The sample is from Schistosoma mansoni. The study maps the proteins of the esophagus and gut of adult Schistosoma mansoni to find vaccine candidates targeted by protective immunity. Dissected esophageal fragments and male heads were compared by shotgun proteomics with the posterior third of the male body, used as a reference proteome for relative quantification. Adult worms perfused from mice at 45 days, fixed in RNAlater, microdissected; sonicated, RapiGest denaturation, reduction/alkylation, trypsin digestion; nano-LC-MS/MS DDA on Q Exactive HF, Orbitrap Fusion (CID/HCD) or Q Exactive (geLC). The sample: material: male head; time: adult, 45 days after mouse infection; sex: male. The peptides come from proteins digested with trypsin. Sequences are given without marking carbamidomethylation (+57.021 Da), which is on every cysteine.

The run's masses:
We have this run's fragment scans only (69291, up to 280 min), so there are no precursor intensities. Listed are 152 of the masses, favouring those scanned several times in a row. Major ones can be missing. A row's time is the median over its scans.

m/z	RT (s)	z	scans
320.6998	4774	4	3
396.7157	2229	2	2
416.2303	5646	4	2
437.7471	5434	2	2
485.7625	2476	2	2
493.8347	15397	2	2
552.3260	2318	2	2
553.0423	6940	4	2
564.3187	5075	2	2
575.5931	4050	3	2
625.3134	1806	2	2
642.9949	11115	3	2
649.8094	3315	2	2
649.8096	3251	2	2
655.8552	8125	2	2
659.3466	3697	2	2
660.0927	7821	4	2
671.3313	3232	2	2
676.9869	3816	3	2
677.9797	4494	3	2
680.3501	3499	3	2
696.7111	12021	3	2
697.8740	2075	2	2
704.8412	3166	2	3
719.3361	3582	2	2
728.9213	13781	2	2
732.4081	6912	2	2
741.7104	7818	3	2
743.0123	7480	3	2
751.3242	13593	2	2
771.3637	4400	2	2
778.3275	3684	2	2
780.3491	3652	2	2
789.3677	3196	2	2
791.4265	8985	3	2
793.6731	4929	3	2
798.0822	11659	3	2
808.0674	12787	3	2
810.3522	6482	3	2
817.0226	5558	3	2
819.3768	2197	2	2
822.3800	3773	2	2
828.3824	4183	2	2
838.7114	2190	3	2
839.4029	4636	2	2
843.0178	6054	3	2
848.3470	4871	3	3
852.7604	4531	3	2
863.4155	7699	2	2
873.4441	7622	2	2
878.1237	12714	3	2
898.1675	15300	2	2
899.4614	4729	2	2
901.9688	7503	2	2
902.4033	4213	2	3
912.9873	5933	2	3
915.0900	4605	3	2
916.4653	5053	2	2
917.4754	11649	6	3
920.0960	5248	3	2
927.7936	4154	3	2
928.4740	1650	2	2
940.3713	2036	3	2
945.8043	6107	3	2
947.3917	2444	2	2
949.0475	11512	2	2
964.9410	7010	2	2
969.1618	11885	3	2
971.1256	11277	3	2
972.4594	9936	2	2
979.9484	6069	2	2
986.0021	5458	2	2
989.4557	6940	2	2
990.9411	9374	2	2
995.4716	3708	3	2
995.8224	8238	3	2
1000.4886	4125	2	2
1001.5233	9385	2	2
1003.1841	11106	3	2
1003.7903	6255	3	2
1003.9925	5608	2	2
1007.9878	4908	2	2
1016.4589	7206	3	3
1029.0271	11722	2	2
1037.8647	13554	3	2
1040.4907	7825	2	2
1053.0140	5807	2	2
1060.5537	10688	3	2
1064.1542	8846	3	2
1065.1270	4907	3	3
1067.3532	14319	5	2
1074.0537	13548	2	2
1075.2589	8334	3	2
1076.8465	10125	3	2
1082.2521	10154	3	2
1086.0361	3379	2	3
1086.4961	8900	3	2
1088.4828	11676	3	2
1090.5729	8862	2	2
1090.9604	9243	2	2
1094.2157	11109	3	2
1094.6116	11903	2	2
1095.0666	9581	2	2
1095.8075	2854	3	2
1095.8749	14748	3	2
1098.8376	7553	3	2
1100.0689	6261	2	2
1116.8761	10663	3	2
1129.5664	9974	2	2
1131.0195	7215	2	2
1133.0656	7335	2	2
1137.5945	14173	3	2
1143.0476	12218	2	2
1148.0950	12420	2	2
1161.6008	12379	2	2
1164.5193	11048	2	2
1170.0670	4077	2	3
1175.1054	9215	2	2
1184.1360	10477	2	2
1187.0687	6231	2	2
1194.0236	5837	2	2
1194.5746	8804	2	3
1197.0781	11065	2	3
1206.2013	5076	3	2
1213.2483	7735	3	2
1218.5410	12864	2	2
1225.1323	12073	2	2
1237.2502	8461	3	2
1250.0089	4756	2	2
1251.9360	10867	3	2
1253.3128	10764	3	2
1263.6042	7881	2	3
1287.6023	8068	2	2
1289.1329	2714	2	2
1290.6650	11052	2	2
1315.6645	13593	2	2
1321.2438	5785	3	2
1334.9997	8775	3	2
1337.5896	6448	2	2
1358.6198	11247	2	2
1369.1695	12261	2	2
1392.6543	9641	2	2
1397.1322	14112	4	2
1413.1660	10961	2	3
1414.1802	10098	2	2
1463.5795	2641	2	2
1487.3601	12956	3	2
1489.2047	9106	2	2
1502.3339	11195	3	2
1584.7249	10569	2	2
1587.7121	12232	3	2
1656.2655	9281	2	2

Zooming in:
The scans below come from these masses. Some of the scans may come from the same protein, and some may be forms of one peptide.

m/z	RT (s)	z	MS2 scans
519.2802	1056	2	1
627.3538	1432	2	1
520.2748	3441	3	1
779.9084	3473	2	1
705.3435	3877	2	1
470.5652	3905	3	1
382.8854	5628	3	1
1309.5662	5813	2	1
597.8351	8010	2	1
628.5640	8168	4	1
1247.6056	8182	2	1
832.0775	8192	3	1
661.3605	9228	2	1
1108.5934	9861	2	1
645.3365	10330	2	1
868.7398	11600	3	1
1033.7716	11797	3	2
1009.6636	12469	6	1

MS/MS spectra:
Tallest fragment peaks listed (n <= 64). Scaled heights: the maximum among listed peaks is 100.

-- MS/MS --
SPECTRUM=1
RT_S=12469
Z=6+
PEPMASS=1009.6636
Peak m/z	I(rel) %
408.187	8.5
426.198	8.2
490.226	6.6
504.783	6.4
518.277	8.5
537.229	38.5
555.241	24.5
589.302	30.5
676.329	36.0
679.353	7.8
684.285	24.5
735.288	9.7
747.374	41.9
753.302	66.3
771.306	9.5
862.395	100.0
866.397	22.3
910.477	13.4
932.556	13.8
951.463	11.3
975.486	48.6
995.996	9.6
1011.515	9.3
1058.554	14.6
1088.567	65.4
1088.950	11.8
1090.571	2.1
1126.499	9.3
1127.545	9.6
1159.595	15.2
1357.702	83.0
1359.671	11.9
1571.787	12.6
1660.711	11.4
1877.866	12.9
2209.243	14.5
ID: unidentified

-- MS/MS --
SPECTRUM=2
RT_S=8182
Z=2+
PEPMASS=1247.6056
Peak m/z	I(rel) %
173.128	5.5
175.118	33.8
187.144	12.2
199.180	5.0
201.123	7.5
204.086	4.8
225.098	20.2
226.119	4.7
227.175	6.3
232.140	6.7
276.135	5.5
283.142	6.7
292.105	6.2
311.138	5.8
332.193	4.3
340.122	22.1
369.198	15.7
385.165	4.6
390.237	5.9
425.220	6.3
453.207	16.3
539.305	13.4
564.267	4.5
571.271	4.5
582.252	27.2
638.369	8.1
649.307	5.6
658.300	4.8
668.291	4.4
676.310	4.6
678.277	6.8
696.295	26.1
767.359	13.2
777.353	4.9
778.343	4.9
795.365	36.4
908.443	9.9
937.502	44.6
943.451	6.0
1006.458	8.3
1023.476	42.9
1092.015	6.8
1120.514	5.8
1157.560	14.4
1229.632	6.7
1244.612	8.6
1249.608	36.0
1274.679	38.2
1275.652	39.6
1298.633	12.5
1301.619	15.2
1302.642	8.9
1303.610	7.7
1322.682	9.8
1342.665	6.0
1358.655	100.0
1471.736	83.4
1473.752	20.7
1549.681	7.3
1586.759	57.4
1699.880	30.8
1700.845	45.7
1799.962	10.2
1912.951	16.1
ID: HSDLENVLDIGGSGYPAMVAVHGR
Reliability: 0.99
Peak assignments: y1 (175.118), b2 (225.098), y2 (232.140), b3 (340.122), y3 (369.198), b4 (453.207), y5 (539.305), b5 (582.252), y6 (638.369), b6-H2O (678.277), b6 (696.295), b7-H2O (777.353), b7-NH3 (778.343), b7 (795.365), b8 (908.443), y9 (937.502), b9-NH3 (1006.458), b9 (1023.476), y12 (1244.612), y13 (1301.619), y14 (1358.655), y15 (1471.736), y16 (1586.759), y17 (1699.880), y19 (1912.951)

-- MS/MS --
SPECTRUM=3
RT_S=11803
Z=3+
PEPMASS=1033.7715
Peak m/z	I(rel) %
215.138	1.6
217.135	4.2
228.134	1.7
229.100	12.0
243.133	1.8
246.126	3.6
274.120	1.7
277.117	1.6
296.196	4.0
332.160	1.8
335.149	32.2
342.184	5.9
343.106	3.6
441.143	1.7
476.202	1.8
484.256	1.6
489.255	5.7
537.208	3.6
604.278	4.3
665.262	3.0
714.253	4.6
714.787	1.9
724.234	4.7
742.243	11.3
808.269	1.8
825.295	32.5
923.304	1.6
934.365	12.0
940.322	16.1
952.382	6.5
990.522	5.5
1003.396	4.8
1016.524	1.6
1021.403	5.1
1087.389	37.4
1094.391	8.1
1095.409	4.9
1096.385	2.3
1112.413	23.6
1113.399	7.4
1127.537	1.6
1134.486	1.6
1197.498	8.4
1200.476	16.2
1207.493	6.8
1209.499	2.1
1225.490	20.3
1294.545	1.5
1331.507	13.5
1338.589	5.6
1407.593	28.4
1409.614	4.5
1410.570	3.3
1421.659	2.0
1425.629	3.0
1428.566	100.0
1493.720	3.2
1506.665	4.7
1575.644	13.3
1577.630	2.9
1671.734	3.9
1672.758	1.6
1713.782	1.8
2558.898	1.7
ID: EACEDHPLCIISVFPMLFDCQSDCR
Reliability: 0.99
Peak assignments: internal PM (229.100), internal LC-CO (246.126), internal LC (274.120), y2 (335.149), internal PML (342.184), b3-H2O (343.106), internal PLCI (484.256), internal FPML (489.255), y4 (537.208), internal PMLFD (604.278), y5 (665.262), a6 (714.253), y11^2 (714.787), b6-H2O (724.234), b6 (742.243), y6-NH3 (808.269), y6 (825.295), y7-NH3 (923.304), b8-H2O (934.365), y7 (940.322), b8 (952.382), y8 (1087.389), b9-H2O (1094.391), b9 (1112.413), a10 (1197.498), y9 (1200.476), b10-H2O (1207.493), b10 (1225.490), y10 (1331.507), b11 (1338.589), b12-H2O (1407.593), y11-H2O (1410.570), b12 (1425.629), y11 (1428.566), b13-H2O (1506.665), y12 (1575.644), b14 (1671.734)

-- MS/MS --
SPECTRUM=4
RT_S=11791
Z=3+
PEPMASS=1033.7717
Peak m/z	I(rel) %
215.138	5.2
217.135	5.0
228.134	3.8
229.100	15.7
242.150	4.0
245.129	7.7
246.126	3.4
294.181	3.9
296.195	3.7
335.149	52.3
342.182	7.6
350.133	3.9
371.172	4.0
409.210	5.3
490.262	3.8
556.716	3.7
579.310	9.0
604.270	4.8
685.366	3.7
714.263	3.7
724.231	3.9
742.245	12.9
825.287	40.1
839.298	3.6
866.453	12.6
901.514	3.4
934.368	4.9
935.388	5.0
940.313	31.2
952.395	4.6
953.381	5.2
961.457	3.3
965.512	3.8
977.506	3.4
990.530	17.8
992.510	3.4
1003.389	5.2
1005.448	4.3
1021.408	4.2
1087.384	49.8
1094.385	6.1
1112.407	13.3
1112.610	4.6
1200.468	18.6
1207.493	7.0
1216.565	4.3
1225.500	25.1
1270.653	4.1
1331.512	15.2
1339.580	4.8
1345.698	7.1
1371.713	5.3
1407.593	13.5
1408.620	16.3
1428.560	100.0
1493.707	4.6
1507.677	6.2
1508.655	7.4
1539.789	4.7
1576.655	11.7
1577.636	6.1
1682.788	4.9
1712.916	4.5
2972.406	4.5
The same precursor as scan 3 and at about the same time. The peaks in common include scan 3's b10, y2, y6, y7, y8, y9, y10 and y11.
ID: EACEDHPLCIISVFPMLFDCQSDCR
Reliability: 0.99
Peak assignments: internal FP-CO (217.135), internal PM (229.100), internal FP (245.129), y2 (335.149), internal PML (342.182), internal PLC (371.172), b9^2 (556.716), b6-H2O (724.231), b6 (742.245), y6 (825.287), b7 (839.298), b8-H2O (934.368), y7 (940.313), b8 (952.395), y8 (1087.384), b9-H2O (1094.385), b9 (1112.407), y9 (1200.468), b10-H2O (1207.493), b10 (1225.500), y10 (1331.512), b12-H2O (1407.593), y11 (1428.560)

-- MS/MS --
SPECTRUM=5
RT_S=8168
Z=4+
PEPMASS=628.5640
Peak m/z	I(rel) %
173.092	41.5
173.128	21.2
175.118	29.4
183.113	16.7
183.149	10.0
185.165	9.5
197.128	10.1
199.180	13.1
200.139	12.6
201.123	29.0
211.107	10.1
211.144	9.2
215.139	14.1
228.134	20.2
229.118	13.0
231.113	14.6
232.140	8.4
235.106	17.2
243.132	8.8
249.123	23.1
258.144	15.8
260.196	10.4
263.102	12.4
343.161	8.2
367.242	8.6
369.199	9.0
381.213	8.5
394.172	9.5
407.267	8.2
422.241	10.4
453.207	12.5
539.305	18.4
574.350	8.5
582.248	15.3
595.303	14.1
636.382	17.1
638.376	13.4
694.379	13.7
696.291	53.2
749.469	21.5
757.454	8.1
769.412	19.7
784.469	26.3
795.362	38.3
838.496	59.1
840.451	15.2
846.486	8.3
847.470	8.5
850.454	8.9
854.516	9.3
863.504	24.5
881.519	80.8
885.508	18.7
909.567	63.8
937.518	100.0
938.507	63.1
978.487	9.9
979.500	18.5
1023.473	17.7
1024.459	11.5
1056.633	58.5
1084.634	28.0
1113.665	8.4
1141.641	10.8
ID: HSDLENVLDIGGSGYP[Oxidation]AMVAVHGR with an M+1 precursor
Reliability: 0.60
Competing matches: HSDLENVLDIGGSGYPAM[Oxidation]VAVHGR with an M+1 precursor, probability 0.30
Peak assignments, assuming the first: y1 (175.118), y2 (232.140), y3 (369.199), b4 (453.207), y5 (539.305), b5 (582.248), y6 (638.376), b6 (696.291), y7 (769.412), b7 (795.362), y8 (840.451), b9 (1023.473)

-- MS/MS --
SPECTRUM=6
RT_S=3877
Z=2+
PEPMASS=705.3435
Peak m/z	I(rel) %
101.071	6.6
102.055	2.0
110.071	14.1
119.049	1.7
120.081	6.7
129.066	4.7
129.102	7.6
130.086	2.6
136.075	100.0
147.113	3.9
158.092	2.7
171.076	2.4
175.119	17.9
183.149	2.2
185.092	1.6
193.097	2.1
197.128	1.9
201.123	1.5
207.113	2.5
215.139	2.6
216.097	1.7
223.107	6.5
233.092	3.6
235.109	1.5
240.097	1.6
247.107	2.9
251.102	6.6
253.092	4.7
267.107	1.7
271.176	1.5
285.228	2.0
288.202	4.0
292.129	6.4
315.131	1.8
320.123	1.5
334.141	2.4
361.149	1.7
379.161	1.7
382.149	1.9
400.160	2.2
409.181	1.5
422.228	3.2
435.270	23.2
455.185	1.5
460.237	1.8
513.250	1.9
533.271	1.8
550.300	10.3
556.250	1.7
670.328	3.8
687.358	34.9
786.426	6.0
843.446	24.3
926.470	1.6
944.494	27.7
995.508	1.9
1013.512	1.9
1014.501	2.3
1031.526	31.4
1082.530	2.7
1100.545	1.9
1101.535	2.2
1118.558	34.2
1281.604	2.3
ID: GAYSSTGVHDFLR
Reliability: 0.99
Peak assignments: a2 (101.071), imm(H) (110.071), imm(F) (120.081), b2 (129.066), imm(Y) (136.075), y1-NH3 (158.092), y1 (175.119), internal AY-CO (207.113), internal YS-CO (223.107), internal YS-H2O (233.092), internal AY (235.109), internal YS (251.102), internal HD (253.092), y2-NH3 (271.176), y2 (288.202), b3 (292.129), b4-H2O (361.149), b4 (379.161), internal HDF (400.160), internal GVHD (409.181), y7^2 (422.228), y3 (435.270), y4-NH3 (533.271), y4 (550.300), y5-NH3 (670.328), y5 (687.358), y6 (786.426), y7 (843.446), y8 (944.494), y9-H2O (1013.512), y9-NH3 (1014.501), y9 (1031.526), y10-H2O (1100.545), y10-NH3 (1101.535), y10 (1118.558)

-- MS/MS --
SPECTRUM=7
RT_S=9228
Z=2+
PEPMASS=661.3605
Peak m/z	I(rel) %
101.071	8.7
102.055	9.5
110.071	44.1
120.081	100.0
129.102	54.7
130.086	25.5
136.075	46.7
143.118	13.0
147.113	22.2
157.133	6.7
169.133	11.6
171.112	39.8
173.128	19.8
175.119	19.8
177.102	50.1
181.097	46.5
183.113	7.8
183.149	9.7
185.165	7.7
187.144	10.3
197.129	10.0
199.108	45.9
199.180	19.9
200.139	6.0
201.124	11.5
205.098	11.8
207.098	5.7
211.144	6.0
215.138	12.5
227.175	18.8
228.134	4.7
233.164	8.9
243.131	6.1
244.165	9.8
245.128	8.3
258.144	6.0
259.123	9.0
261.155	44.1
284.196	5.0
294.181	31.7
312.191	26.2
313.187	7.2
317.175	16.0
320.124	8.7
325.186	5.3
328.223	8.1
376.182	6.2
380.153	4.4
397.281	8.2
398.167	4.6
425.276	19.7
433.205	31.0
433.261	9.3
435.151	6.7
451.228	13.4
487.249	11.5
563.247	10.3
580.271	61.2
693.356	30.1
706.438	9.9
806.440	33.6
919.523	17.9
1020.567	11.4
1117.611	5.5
ID: GFPTILIFGDNK
Reliability: 0.99
Peak assignments: imm(F) (120.081), y1-H2O (129.102), y1-NH3 (130.086), y1 (147.113), a2 (177.102), b2 (205.098), y2 (261.155), internal PTI-H2O (294.181), internal PTI (312.191), internal FGD (320.124), internal TIL (328.223), y3 (376.182), internal PTIL (425.276), y4 (433.205), y5-NH3 (563.247), y5 (580.271), y6 (693.356), y7 (806.440), y8 (919.523), y9 (1020.567)

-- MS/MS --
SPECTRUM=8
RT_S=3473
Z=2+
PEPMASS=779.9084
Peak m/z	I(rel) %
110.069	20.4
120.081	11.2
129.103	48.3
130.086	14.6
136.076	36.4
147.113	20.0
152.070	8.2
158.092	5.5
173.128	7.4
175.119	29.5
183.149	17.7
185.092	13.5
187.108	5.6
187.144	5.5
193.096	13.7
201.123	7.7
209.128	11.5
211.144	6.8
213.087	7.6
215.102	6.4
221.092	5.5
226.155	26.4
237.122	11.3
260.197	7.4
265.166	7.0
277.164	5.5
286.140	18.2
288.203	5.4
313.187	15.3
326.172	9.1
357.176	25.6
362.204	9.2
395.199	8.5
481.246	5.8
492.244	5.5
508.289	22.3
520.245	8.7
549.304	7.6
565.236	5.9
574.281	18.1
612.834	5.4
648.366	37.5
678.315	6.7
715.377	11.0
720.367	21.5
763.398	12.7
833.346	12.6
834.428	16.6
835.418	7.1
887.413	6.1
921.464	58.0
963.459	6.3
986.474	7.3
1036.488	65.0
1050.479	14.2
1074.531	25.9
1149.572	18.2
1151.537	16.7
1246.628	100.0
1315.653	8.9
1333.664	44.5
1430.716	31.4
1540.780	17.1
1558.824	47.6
ID: KPSPIDSADVSSLSR
Reliability: 0.99
Peak assignments: y1-NH3 (158.092), internal SL-CO (173.128), y1 (175.119), internal PI-CO (183.149), internal PS (185.092), internal VS (187.108), internal SL (201.123), b2-NH3 (209.128), internal PI (211.144), internal DV (215.102), b2 (226.155), internal ADV (286.140), b3 (313.187), internal PID (326.172), y5 (549.304), y6 (648.366), y7 (763.398), y8 (834.428), y9 (921.464), y10 (1036.488), y11 (1149.572), y12 (1246.628), y13-H2O (1315.653), y13 (1333.664), y14 (1430.716)

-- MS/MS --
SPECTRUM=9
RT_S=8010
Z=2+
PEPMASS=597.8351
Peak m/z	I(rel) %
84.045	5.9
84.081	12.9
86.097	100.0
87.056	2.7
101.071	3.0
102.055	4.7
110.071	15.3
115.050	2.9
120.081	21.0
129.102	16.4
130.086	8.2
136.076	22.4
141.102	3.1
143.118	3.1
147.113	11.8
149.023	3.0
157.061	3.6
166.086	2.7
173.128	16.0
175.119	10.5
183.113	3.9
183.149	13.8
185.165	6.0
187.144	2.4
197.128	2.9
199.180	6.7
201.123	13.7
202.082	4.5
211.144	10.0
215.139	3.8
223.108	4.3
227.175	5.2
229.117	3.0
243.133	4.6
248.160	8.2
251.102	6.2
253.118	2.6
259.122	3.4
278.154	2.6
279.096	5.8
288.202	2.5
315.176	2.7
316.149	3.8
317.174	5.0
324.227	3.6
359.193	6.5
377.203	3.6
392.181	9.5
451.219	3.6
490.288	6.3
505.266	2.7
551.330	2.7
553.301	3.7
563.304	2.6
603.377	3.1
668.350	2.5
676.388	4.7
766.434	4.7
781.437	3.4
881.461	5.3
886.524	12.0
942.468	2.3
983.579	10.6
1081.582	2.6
ID: LSLDYLLETK
Reliability: 0.99
Peak assignments: imm(E-H2O) (84.045), imm(K-NH3) (84.081), imm(L/I) (86.097), imm(E) (102.055), y1-H2O (129.102), y1-NH3 (130.086), imm(Y) (136.076), y1 (147.113), a2 (173.128), b2-H2O (183.113), internal LL-CO (199.180), b2 (201.123), internal LE-CO (215.139), internal LL (227.175), internal LD (229.117), internal LE (243.133), y2 (248.160), internal DY-CO (251.102), internal DY (279.096), internal SLD (316.149), y3-H2O (359.193), y3 (377.203), internal LDY (392.181), y4 (490.288), internal LDYL (505.266), y5 (603.377), y6 (766.434), y7 (881.461), y9 (1081.582)

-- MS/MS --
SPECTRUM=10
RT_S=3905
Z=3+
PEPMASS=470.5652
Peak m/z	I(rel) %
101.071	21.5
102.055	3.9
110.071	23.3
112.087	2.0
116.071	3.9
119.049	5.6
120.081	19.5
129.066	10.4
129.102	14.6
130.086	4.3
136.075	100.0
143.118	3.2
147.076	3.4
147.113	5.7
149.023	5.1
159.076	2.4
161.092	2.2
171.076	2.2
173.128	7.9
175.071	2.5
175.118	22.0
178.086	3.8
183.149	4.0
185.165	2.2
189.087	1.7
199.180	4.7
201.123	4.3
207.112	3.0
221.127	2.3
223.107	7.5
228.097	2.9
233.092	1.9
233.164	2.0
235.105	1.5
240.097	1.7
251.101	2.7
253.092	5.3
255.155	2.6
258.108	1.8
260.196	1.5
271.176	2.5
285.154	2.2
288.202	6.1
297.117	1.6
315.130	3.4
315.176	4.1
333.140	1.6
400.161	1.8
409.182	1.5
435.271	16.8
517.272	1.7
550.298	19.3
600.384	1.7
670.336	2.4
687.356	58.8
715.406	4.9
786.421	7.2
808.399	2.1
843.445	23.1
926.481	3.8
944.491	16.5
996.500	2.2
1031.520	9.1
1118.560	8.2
Same neutral mass as scan 6, in a different charge state and at about the same time. Shared peaks include that scan's y3, y4, y5, y6, y7, y8, y9 and y10.
ID: GAYSSTGVHDFLR
Reliability: 0.99
Peak assignments: a2 (101.071), imm(H) (110.071), imm(R-NH3) (112.087), imm(F) (120.081), b2 (129.066), imm(Y) (136.075), internal SS-CO (147.076), internal TG (159.076), internal ST-CO (161.092), internal ST-H2O (171.076), internal SS (175.071), y1 (175.118), internal ST (189.087), internal AY-CO (207.112), internal YS-CO (223.107), internal YS-H2O (233.092), internal AY (235.105), internal YS (251.101), internal HD (253.092), y2-NH3 (271.176), y2 (288.202), internal SSTG (333.140), internal HDF (400.161), internal GVHD (409.182), y3 (435.271), y4 (550.298), y5-NH3 (670.336), y5 (687.356), y6 (786.421), y7 (843.445), y8-H2O (926.481), y8 (944.491), y9 (1031.520), y10 (1118.560)

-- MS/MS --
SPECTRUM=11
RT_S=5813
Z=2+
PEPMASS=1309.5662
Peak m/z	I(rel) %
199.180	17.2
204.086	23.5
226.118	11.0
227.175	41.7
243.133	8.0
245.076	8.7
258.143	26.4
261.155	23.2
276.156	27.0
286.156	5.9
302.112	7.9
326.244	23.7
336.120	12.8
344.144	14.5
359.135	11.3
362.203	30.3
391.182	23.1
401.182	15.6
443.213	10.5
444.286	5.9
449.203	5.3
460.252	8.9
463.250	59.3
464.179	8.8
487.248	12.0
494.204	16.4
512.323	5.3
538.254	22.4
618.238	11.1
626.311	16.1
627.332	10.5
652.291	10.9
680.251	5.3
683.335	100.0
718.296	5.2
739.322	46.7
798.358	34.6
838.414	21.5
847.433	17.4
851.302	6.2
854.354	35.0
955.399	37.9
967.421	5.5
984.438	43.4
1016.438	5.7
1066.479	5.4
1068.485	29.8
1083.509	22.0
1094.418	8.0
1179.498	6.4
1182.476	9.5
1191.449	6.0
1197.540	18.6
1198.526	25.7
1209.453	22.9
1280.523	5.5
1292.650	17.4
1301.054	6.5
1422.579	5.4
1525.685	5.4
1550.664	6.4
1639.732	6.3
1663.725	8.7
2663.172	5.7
ID: TGSGSSDGSDKDDVIELTDSNFDEK
Reliability: 0.99
Peak assignments: y2-H2O (258.143), y2 (276.156), y3 (391.182), internal DDVI (443.213), internal DSNF (464.179), y4 (538.254), y5 (652.291), y6 (739.322), b10 (851.302), y7 (854.354), y8 (955.399), y9 (1068.485), b12 (1094.418), b13-H2O (1191.449), y10 (1197.540), b13 (1209.453), precursor-NH3^2 (1301.054), b16 (1550.664), y14 (1639.732), b17 (1663.725)

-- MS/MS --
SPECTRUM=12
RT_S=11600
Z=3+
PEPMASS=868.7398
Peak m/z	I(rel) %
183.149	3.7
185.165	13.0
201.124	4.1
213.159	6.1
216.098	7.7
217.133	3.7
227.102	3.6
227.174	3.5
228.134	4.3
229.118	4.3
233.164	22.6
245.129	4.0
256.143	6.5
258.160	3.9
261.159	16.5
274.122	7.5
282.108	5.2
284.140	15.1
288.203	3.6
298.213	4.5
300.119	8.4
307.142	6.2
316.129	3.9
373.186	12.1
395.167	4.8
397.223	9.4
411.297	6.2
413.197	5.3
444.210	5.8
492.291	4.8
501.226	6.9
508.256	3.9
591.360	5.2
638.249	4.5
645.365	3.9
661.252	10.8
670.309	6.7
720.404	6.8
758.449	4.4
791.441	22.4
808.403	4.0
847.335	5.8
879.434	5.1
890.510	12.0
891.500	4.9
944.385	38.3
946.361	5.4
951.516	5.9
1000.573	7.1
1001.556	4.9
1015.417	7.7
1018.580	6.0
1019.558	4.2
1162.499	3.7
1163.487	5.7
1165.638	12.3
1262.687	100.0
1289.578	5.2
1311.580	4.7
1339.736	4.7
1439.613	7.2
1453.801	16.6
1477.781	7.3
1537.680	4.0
ID: VLNSQEPWLVEFFAPWCGHCK
Reliability: 0.99
Peak assignments: a2 (185.165), b2 (213.159), y2 (307.142), y3 (444.210), y4 (501.226), y5 (661.252), y6 (847.335), y7 (944.385), y8 (1015.417), y9 (1162.499), y12 (1537.680)

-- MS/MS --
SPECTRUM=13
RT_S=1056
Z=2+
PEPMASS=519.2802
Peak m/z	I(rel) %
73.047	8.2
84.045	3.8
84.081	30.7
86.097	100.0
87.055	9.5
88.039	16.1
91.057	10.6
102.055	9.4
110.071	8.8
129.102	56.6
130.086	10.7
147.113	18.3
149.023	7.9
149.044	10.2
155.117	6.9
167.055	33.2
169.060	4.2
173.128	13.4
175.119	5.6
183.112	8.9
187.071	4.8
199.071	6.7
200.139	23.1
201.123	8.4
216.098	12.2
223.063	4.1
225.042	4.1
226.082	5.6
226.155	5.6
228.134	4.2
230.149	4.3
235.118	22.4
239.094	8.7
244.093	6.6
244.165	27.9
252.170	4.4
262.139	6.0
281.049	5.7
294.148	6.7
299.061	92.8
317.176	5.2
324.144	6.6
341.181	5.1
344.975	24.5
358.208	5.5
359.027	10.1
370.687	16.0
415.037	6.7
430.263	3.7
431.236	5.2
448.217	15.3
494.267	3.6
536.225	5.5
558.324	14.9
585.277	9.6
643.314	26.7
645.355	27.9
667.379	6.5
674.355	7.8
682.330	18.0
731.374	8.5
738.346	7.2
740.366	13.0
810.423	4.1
ID: NLKPHWDK
Reliability: 0.99
Peak assignments: imm(K-NH3) (84.081), imm(L/I) (86.097), a1 (87.055), imm(D) (88.039), imm(H) (110.071), y1-H2O (129.102), y1-NH3 (130.086), y1 (147.113), a2 (200.139), b2 (228.134), y2 (262.139), y3 (448.217), internal PHWD (536.225), y4 (585.277), y5 (682.330), y6 (810.423)

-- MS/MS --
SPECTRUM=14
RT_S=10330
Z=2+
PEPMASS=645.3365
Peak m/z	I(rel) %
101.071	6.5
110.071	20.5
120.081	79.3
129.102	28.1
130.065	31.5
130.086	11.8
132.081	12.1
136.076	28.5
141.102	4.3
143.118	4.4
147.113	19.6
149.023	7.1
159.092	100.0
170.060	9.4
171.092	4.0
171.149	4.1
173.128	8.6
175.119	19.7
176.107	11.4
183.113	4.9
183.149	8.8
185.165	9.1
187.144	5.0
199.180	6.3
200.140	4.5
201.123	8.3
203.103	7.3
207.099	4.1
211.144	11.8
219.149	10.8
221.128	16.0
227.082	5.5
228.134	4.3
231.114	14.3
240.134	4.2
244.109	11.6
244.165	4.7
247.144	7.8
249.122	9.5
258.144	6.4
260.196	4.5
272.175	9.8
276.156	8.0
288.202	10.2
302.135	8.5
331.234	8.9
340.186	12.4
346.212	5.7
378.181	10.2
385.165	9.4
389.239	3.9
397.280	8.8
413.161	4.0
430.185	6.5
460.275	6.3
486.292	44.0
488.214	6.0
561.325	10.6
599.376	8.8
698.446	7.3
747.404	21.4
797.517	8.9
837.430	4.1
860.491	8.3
ID: WGWIWTEALK
Reliability: 0.99
Peak assignments: y1-H2O (129.102), y1-NH3 (130.086), y1 (147.113), imm(W) (159.092), b2 (244.109), y2 (260.196), internal TEA (302.135), y3 (331.234), b3 (430.185), y4 (460.275), internal WTEA (488.214), y5 (561.325), y6 (747.404), y7 (860.491)

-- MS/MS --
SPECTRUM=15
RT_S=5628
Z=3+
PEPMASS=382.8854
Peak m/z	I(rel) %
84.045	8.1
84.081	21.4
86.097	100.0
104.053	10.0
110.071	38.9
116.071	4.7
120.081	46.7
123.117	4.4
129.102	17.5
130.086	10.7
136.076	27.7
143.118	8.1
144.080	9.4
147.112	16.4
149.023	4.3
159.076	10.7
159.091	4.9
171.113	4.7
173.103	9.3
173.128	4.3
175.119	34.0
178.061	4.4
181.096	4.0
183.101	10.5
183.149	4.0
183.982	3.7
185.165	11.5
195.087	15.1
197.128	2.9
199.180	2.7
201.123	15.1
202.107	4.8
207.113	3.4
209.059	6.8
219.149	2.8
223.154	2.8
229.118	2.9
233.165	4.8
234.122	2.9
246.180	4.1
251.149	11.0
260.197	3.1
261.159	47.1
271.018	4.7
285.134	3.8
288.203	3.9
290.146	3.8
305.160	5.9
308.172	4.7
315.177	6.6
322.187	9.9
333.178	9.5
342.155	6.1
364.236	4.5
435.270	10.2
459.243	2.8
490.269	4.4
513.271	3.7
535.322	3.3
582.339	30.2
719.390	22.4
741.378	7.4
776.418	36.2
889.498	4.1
ID: SAVIGHFLFR
Reliability: 0.99
Peak assignments: imm(L/I) (86.097), imm(H) (110.071), imm(F) (120.081), internal AV-CO (143.118), b2 (159.076), internal AV (171.113), y1 (175.119), internal GH (195.087), internal FL-CO (233.165), internal FL (261.159), internal HF (285.134), y2-NH3 (305.160), internal IGH (308.172), y2 (322.187), internal GHF (342.155), y3 (435.270), y4 (582.339), y5 (719.390), y6 (776.418), y7 (889.498)

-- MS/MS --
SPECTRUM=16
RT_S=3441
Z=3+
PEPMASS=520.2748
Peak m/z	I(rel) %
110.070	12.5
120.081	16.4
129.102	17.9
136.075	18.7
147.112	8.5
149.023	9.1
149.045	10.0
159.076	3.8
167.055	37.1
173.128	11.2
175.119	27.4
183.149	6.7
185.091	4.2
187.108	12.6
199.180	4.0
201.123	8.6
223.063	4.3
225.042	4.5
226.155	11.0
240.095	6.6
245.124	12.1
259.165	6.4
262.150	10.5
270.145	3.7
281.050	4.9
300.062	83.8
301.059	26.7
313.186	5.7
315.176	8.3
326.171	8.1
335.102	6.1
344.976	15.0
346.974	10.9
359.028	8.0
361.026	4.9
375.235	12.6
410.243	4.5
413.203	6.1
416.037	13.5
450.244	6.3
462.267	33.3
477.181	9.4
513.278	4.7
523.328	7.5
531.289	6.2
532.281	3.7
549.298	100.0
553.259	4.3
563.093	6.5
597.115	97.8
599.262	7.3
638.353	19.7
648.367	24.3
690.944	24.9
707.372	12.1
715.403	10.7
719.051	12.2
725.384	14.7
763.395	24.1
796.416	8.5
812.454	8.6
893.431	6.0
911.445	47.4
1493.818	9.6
The same neutral mass as scan 8, at another charge. Recurring here: scan 8's b2, b3, y1, y5, y6 and y7.
ID: KPSPIDSADVSSLSR
Reliability: 0.99
Peak assignments: y1 (175.119), b2 (226.155), y2-NH3 (245.124), y2 (262.150), b3 (313.186), internal PID (326.171), y3 (375.235), b4 (410.243), internal SPID (413.203), y4 (462.267), b5 (523.328), y5-H2O (531.289), y5 (549.298), internal PIDSAD (599.262), b6 (638.353), y6 (648.367), b7-H2O (707.372), b7 (725.384), y7 (763.395), b8 (796.416), b9-H2O (893.431), b9 (911.445)

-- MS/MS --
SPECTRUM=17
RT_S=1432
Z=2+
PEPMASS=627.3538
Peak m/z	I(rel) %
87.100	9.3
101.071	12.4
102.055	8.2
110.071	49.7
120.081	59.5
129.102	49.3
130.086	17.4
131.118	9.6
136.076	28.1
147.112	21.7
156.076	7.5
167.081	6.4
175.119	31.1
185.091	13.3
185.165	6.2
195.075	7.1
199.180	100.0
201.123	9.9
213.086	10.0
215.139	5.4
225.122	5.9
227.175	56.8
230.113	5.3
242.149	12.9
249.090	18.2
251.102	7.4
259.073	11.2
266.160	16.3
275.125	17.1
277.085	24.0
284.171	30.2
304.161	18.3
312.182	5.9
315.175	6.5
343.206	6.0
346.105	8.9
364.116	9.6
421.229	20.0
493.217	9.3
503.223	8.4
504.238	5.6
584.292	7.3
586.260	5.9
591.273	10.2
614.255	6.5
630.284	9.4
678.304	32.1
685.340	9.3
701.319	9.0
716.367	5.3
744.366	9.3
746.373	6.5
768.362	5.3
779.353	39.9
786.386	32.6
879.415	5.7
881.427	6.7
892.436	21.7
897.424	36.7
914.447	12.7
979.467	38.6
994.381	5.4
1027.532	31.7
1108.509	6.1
ID: LLIQHQNIM[Oxidation]K
Reliability: 0.90
Peak assignments: imm(Q) (101.071), imm(H) (110.071), y1-H2O (129.102), y1-NH3 (130.086), y1 (147.112), a2 (199.180), b2 (227.175), internal QNIM[Oxidation] (503.223), y6 (786.386), y7-NH3 (897.424), y7 (914.447), y8 (1027.532)
Probably co-isolated: M[Oxidation]ESLTSSAEER, 2+, precursor 628.27. Ions: y1 (175.119), b2 (277.085), y2 (304.161), b3 (364.116), y4 (504.238), y5 (591.273), y6 (678.304), y7 (779.353), y8 (892.436), y9 (979.467), y10 (1108.509)

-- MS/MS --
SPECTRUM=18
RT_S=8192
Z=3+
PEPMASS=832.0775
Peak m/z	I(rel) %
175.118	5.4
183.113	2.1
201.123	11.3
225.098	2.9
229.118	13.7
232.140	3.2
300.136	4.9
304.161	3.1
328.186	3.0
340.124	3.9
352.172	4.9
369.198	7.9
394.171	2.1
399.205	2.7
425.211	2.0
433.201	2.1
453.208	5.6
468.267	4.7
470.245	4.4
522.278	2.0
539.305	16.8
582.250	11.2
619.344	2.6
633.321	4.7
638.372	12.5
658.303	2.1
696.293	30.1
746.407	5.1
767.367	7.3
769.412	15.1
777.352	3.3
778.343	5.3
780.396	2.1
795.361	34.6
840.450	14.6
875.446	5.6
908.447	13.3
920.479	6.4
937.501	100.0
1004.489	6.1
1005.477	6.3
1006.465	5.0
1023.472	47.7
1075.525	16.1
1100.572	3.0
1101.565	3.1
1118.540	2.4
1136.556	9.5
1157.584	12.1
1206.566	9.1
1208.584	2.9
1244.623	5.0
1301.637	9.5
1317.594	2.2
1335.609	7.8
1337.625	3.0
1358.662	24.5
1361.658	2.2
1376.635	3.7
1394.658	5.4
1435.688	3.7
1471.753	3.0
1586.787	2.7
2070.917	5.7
Same neutral mass as scan 2, in a different charge state and at about the same time. Recurring here: scan 2's y3, y5, y6, y9, y12, y13, y14 and y15.
ID: HSDLENVLDIGGSGYPAMVAVHGR
Reliability: 0.99
Peak assignments: y1 (175.118), internal DL-CO (201.123), b2 (225.098), internal DL (229.118), y2 (232.140), internal PAM (300.136), internal VLD (328.186), b3 (340.124), y3-NH3 (352.172), y3 (369.198), internal PAMV (399.205), a4 (425.211), b4 (453.208), y4 (468.267), internal PAMVA (470.245), y5-NH3 (522.278), y5 (539.305), b5 (582.250), y6 (638.372), b6 (696.293), a7 (767.367), y7 (769.412), b7-H2O (777.352), b7-NH3 (778.343), b7 (795.361), y8 (840.450), b8 (908.447), y9-NH3 (920.479), y9 (937.501), b9 (1023.472), y10 (1100.572), b10-H2O (1118.540), b10 (1136.556), y11 (1157.584), y12 (1244.623), y13 (1301.637), b13 (1337.625), y14 (1358.662), b14-H2O (1376.635), b14 (1394.658), y15 (1471.753)

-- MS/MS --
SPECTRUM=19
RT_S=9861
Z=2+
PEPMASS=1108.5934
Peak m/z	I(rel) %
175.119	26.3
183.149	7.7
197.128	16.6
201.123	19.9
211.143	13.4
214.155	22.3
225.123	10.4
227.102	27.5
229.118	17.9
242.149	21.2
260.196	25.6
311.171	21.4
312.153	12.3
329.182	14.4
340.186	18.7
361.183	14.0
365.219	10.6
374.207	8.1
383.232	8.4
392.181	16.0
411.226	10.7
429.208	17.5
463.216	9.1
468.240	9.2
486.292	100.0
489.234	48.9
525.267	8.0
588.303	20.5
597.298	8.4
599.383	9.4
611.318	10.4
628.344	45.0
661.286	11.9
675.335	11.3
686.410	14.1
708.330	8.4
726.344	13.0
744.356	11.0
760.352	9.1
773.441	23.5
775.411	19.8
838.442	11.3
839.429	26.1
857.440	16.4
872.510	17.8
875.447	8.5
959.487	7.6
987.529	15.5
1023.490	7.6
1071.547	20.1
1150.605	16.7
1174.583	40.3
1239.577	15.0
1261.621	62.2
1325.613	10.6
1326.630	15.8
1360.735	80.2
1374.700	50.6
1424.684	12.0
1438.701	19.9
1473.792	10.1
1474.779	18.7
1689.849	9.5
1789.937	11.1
ID: QLSVGGSNLPLYDVSSLPEIK
Reliability: 0.99
Peak assignments: internal LP-CO (183.149), internal LS (201.123), internal LP (211.143), a2 (214.155), b2-NH3 (225.123), internal PE (227.102), b2 (242.149), y2 (260.196), b3-H2O (311.171), b3-NH3 (312.153), b3 (329.182), internal LPE (340.186), internal PLY (374.207), internal LYD (392.181), b4-NH3 (411.226), b5-NH3 (468.240), y4 (486.292), internal PLYD (489.234), b6-NH3 (525.267), internal PLYDV (588.303), y5 (599.383), b7-H2O (611.318), internal PLYDVS (675.335), y6 (686.410), b8-NH3 (726.344), y7 (773.441), b9-H2O (838.442), b9-NH3 (839.429), y8 (872.510), y9 (987.529), y10 (1150.605), y12 (1360.735)

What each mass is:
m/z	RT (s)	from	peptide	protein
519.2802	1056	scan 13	NLKPHWDK	protein disulfide-isomerase (A0A3Q0KSZ2)
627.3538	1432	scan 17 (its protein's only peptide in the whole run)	LLIQHQNIM[Oxidation]K	Cilia- and flagella-associated protein 43 (A0A3Q0KL58) (rests on one peptide)
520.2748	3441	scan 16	KPSPIDSADVSSLSR	Golgi apparatus membrane protein TVP23 homolog (A0A3Q0KGA1)
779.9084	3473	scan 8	KPSPIDSADVSSLSR	Golgi apparatus membrane protein TVP23 homolog (A0A3Q0KGA1)
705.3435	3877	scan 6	GAYSSTGVHDFLR	protein disulfide-isomerase (A0A3Q0KSZ2)
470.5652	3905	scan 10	GAYSSTGVHDFLR	protein disulfide-isomerase (A0A3Q0KSZ2)
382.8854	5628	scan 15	SAVIGHFLFR	Golgi apparatus membrane protein TVP23 homolog (A0A3Q0KGA1)
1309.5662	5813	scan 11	TGSGSSDGSDKDDVIELTDSNFDEK	protein disulfide-isomerase (A0A3Q0KSZ2)
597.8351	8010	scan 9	LSLDYLLETK	Putative signal recognition particle 19 kD protein (G4VIQ2)
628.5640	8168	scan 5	HSDLENVLDIGGSGYP[Oxidation]AMVAVHGR with an M+1 precursor (site uncertain)	protein disulfide-isomerase (A0A3Q0KSZ2)
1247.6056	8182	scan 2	HSDLENVLDIGGSGYPAMVAVHGR	protein disulfide-isomerase (A0A3Q0KSZ2)
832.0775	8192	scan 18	HSDLENVLDIGGSGYPAMVAVHGR	protein disulfide-isomerase (A0A3Q0KSZ2)
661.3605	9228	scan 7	GFPTILIFGDNK	protein disulfide-isomerase (A0A3Q0KSZ2)
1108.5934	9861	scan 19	QLSVGGSNLPLYDVSSLPEIK	protein disulfide-isomerase (A0A3Q0KSZ2)
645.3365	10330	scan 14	WGWIWTEALK	protein disulfide-isomerase (A0A3Q0KSZ2)
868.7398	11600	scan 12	VLNSQEPWLVEFFAPWCGHCK	protein disulfide-isomerase (A0A3Q0KSZ2)
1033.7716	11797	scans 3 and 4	EACEDHPLCIISVFPMLFDCQSDCR	protein disulfide-isomerase (A0A3Q0KSZ2)
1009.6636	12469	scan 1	unlabelled	-

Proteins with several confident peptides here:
- Scans 2, 3, 4, 5, 6, 7, 10, 11, 12, 13, 14, 18 and 19: 9 peptides of protein disulfide-isomerase (A0A3Q0KSZ2). These scans cover residues 93-104, 135-188, 274-298, 317-350 and 359-392 of its 417 residues.
- Scans 8, 15 and 16: 2 peptides of Golgi apparatus membrane protein TVP23 homolog (A0A3Q0KGA1). These scans cover residues 32-41 and 107-121 of its 233 residues.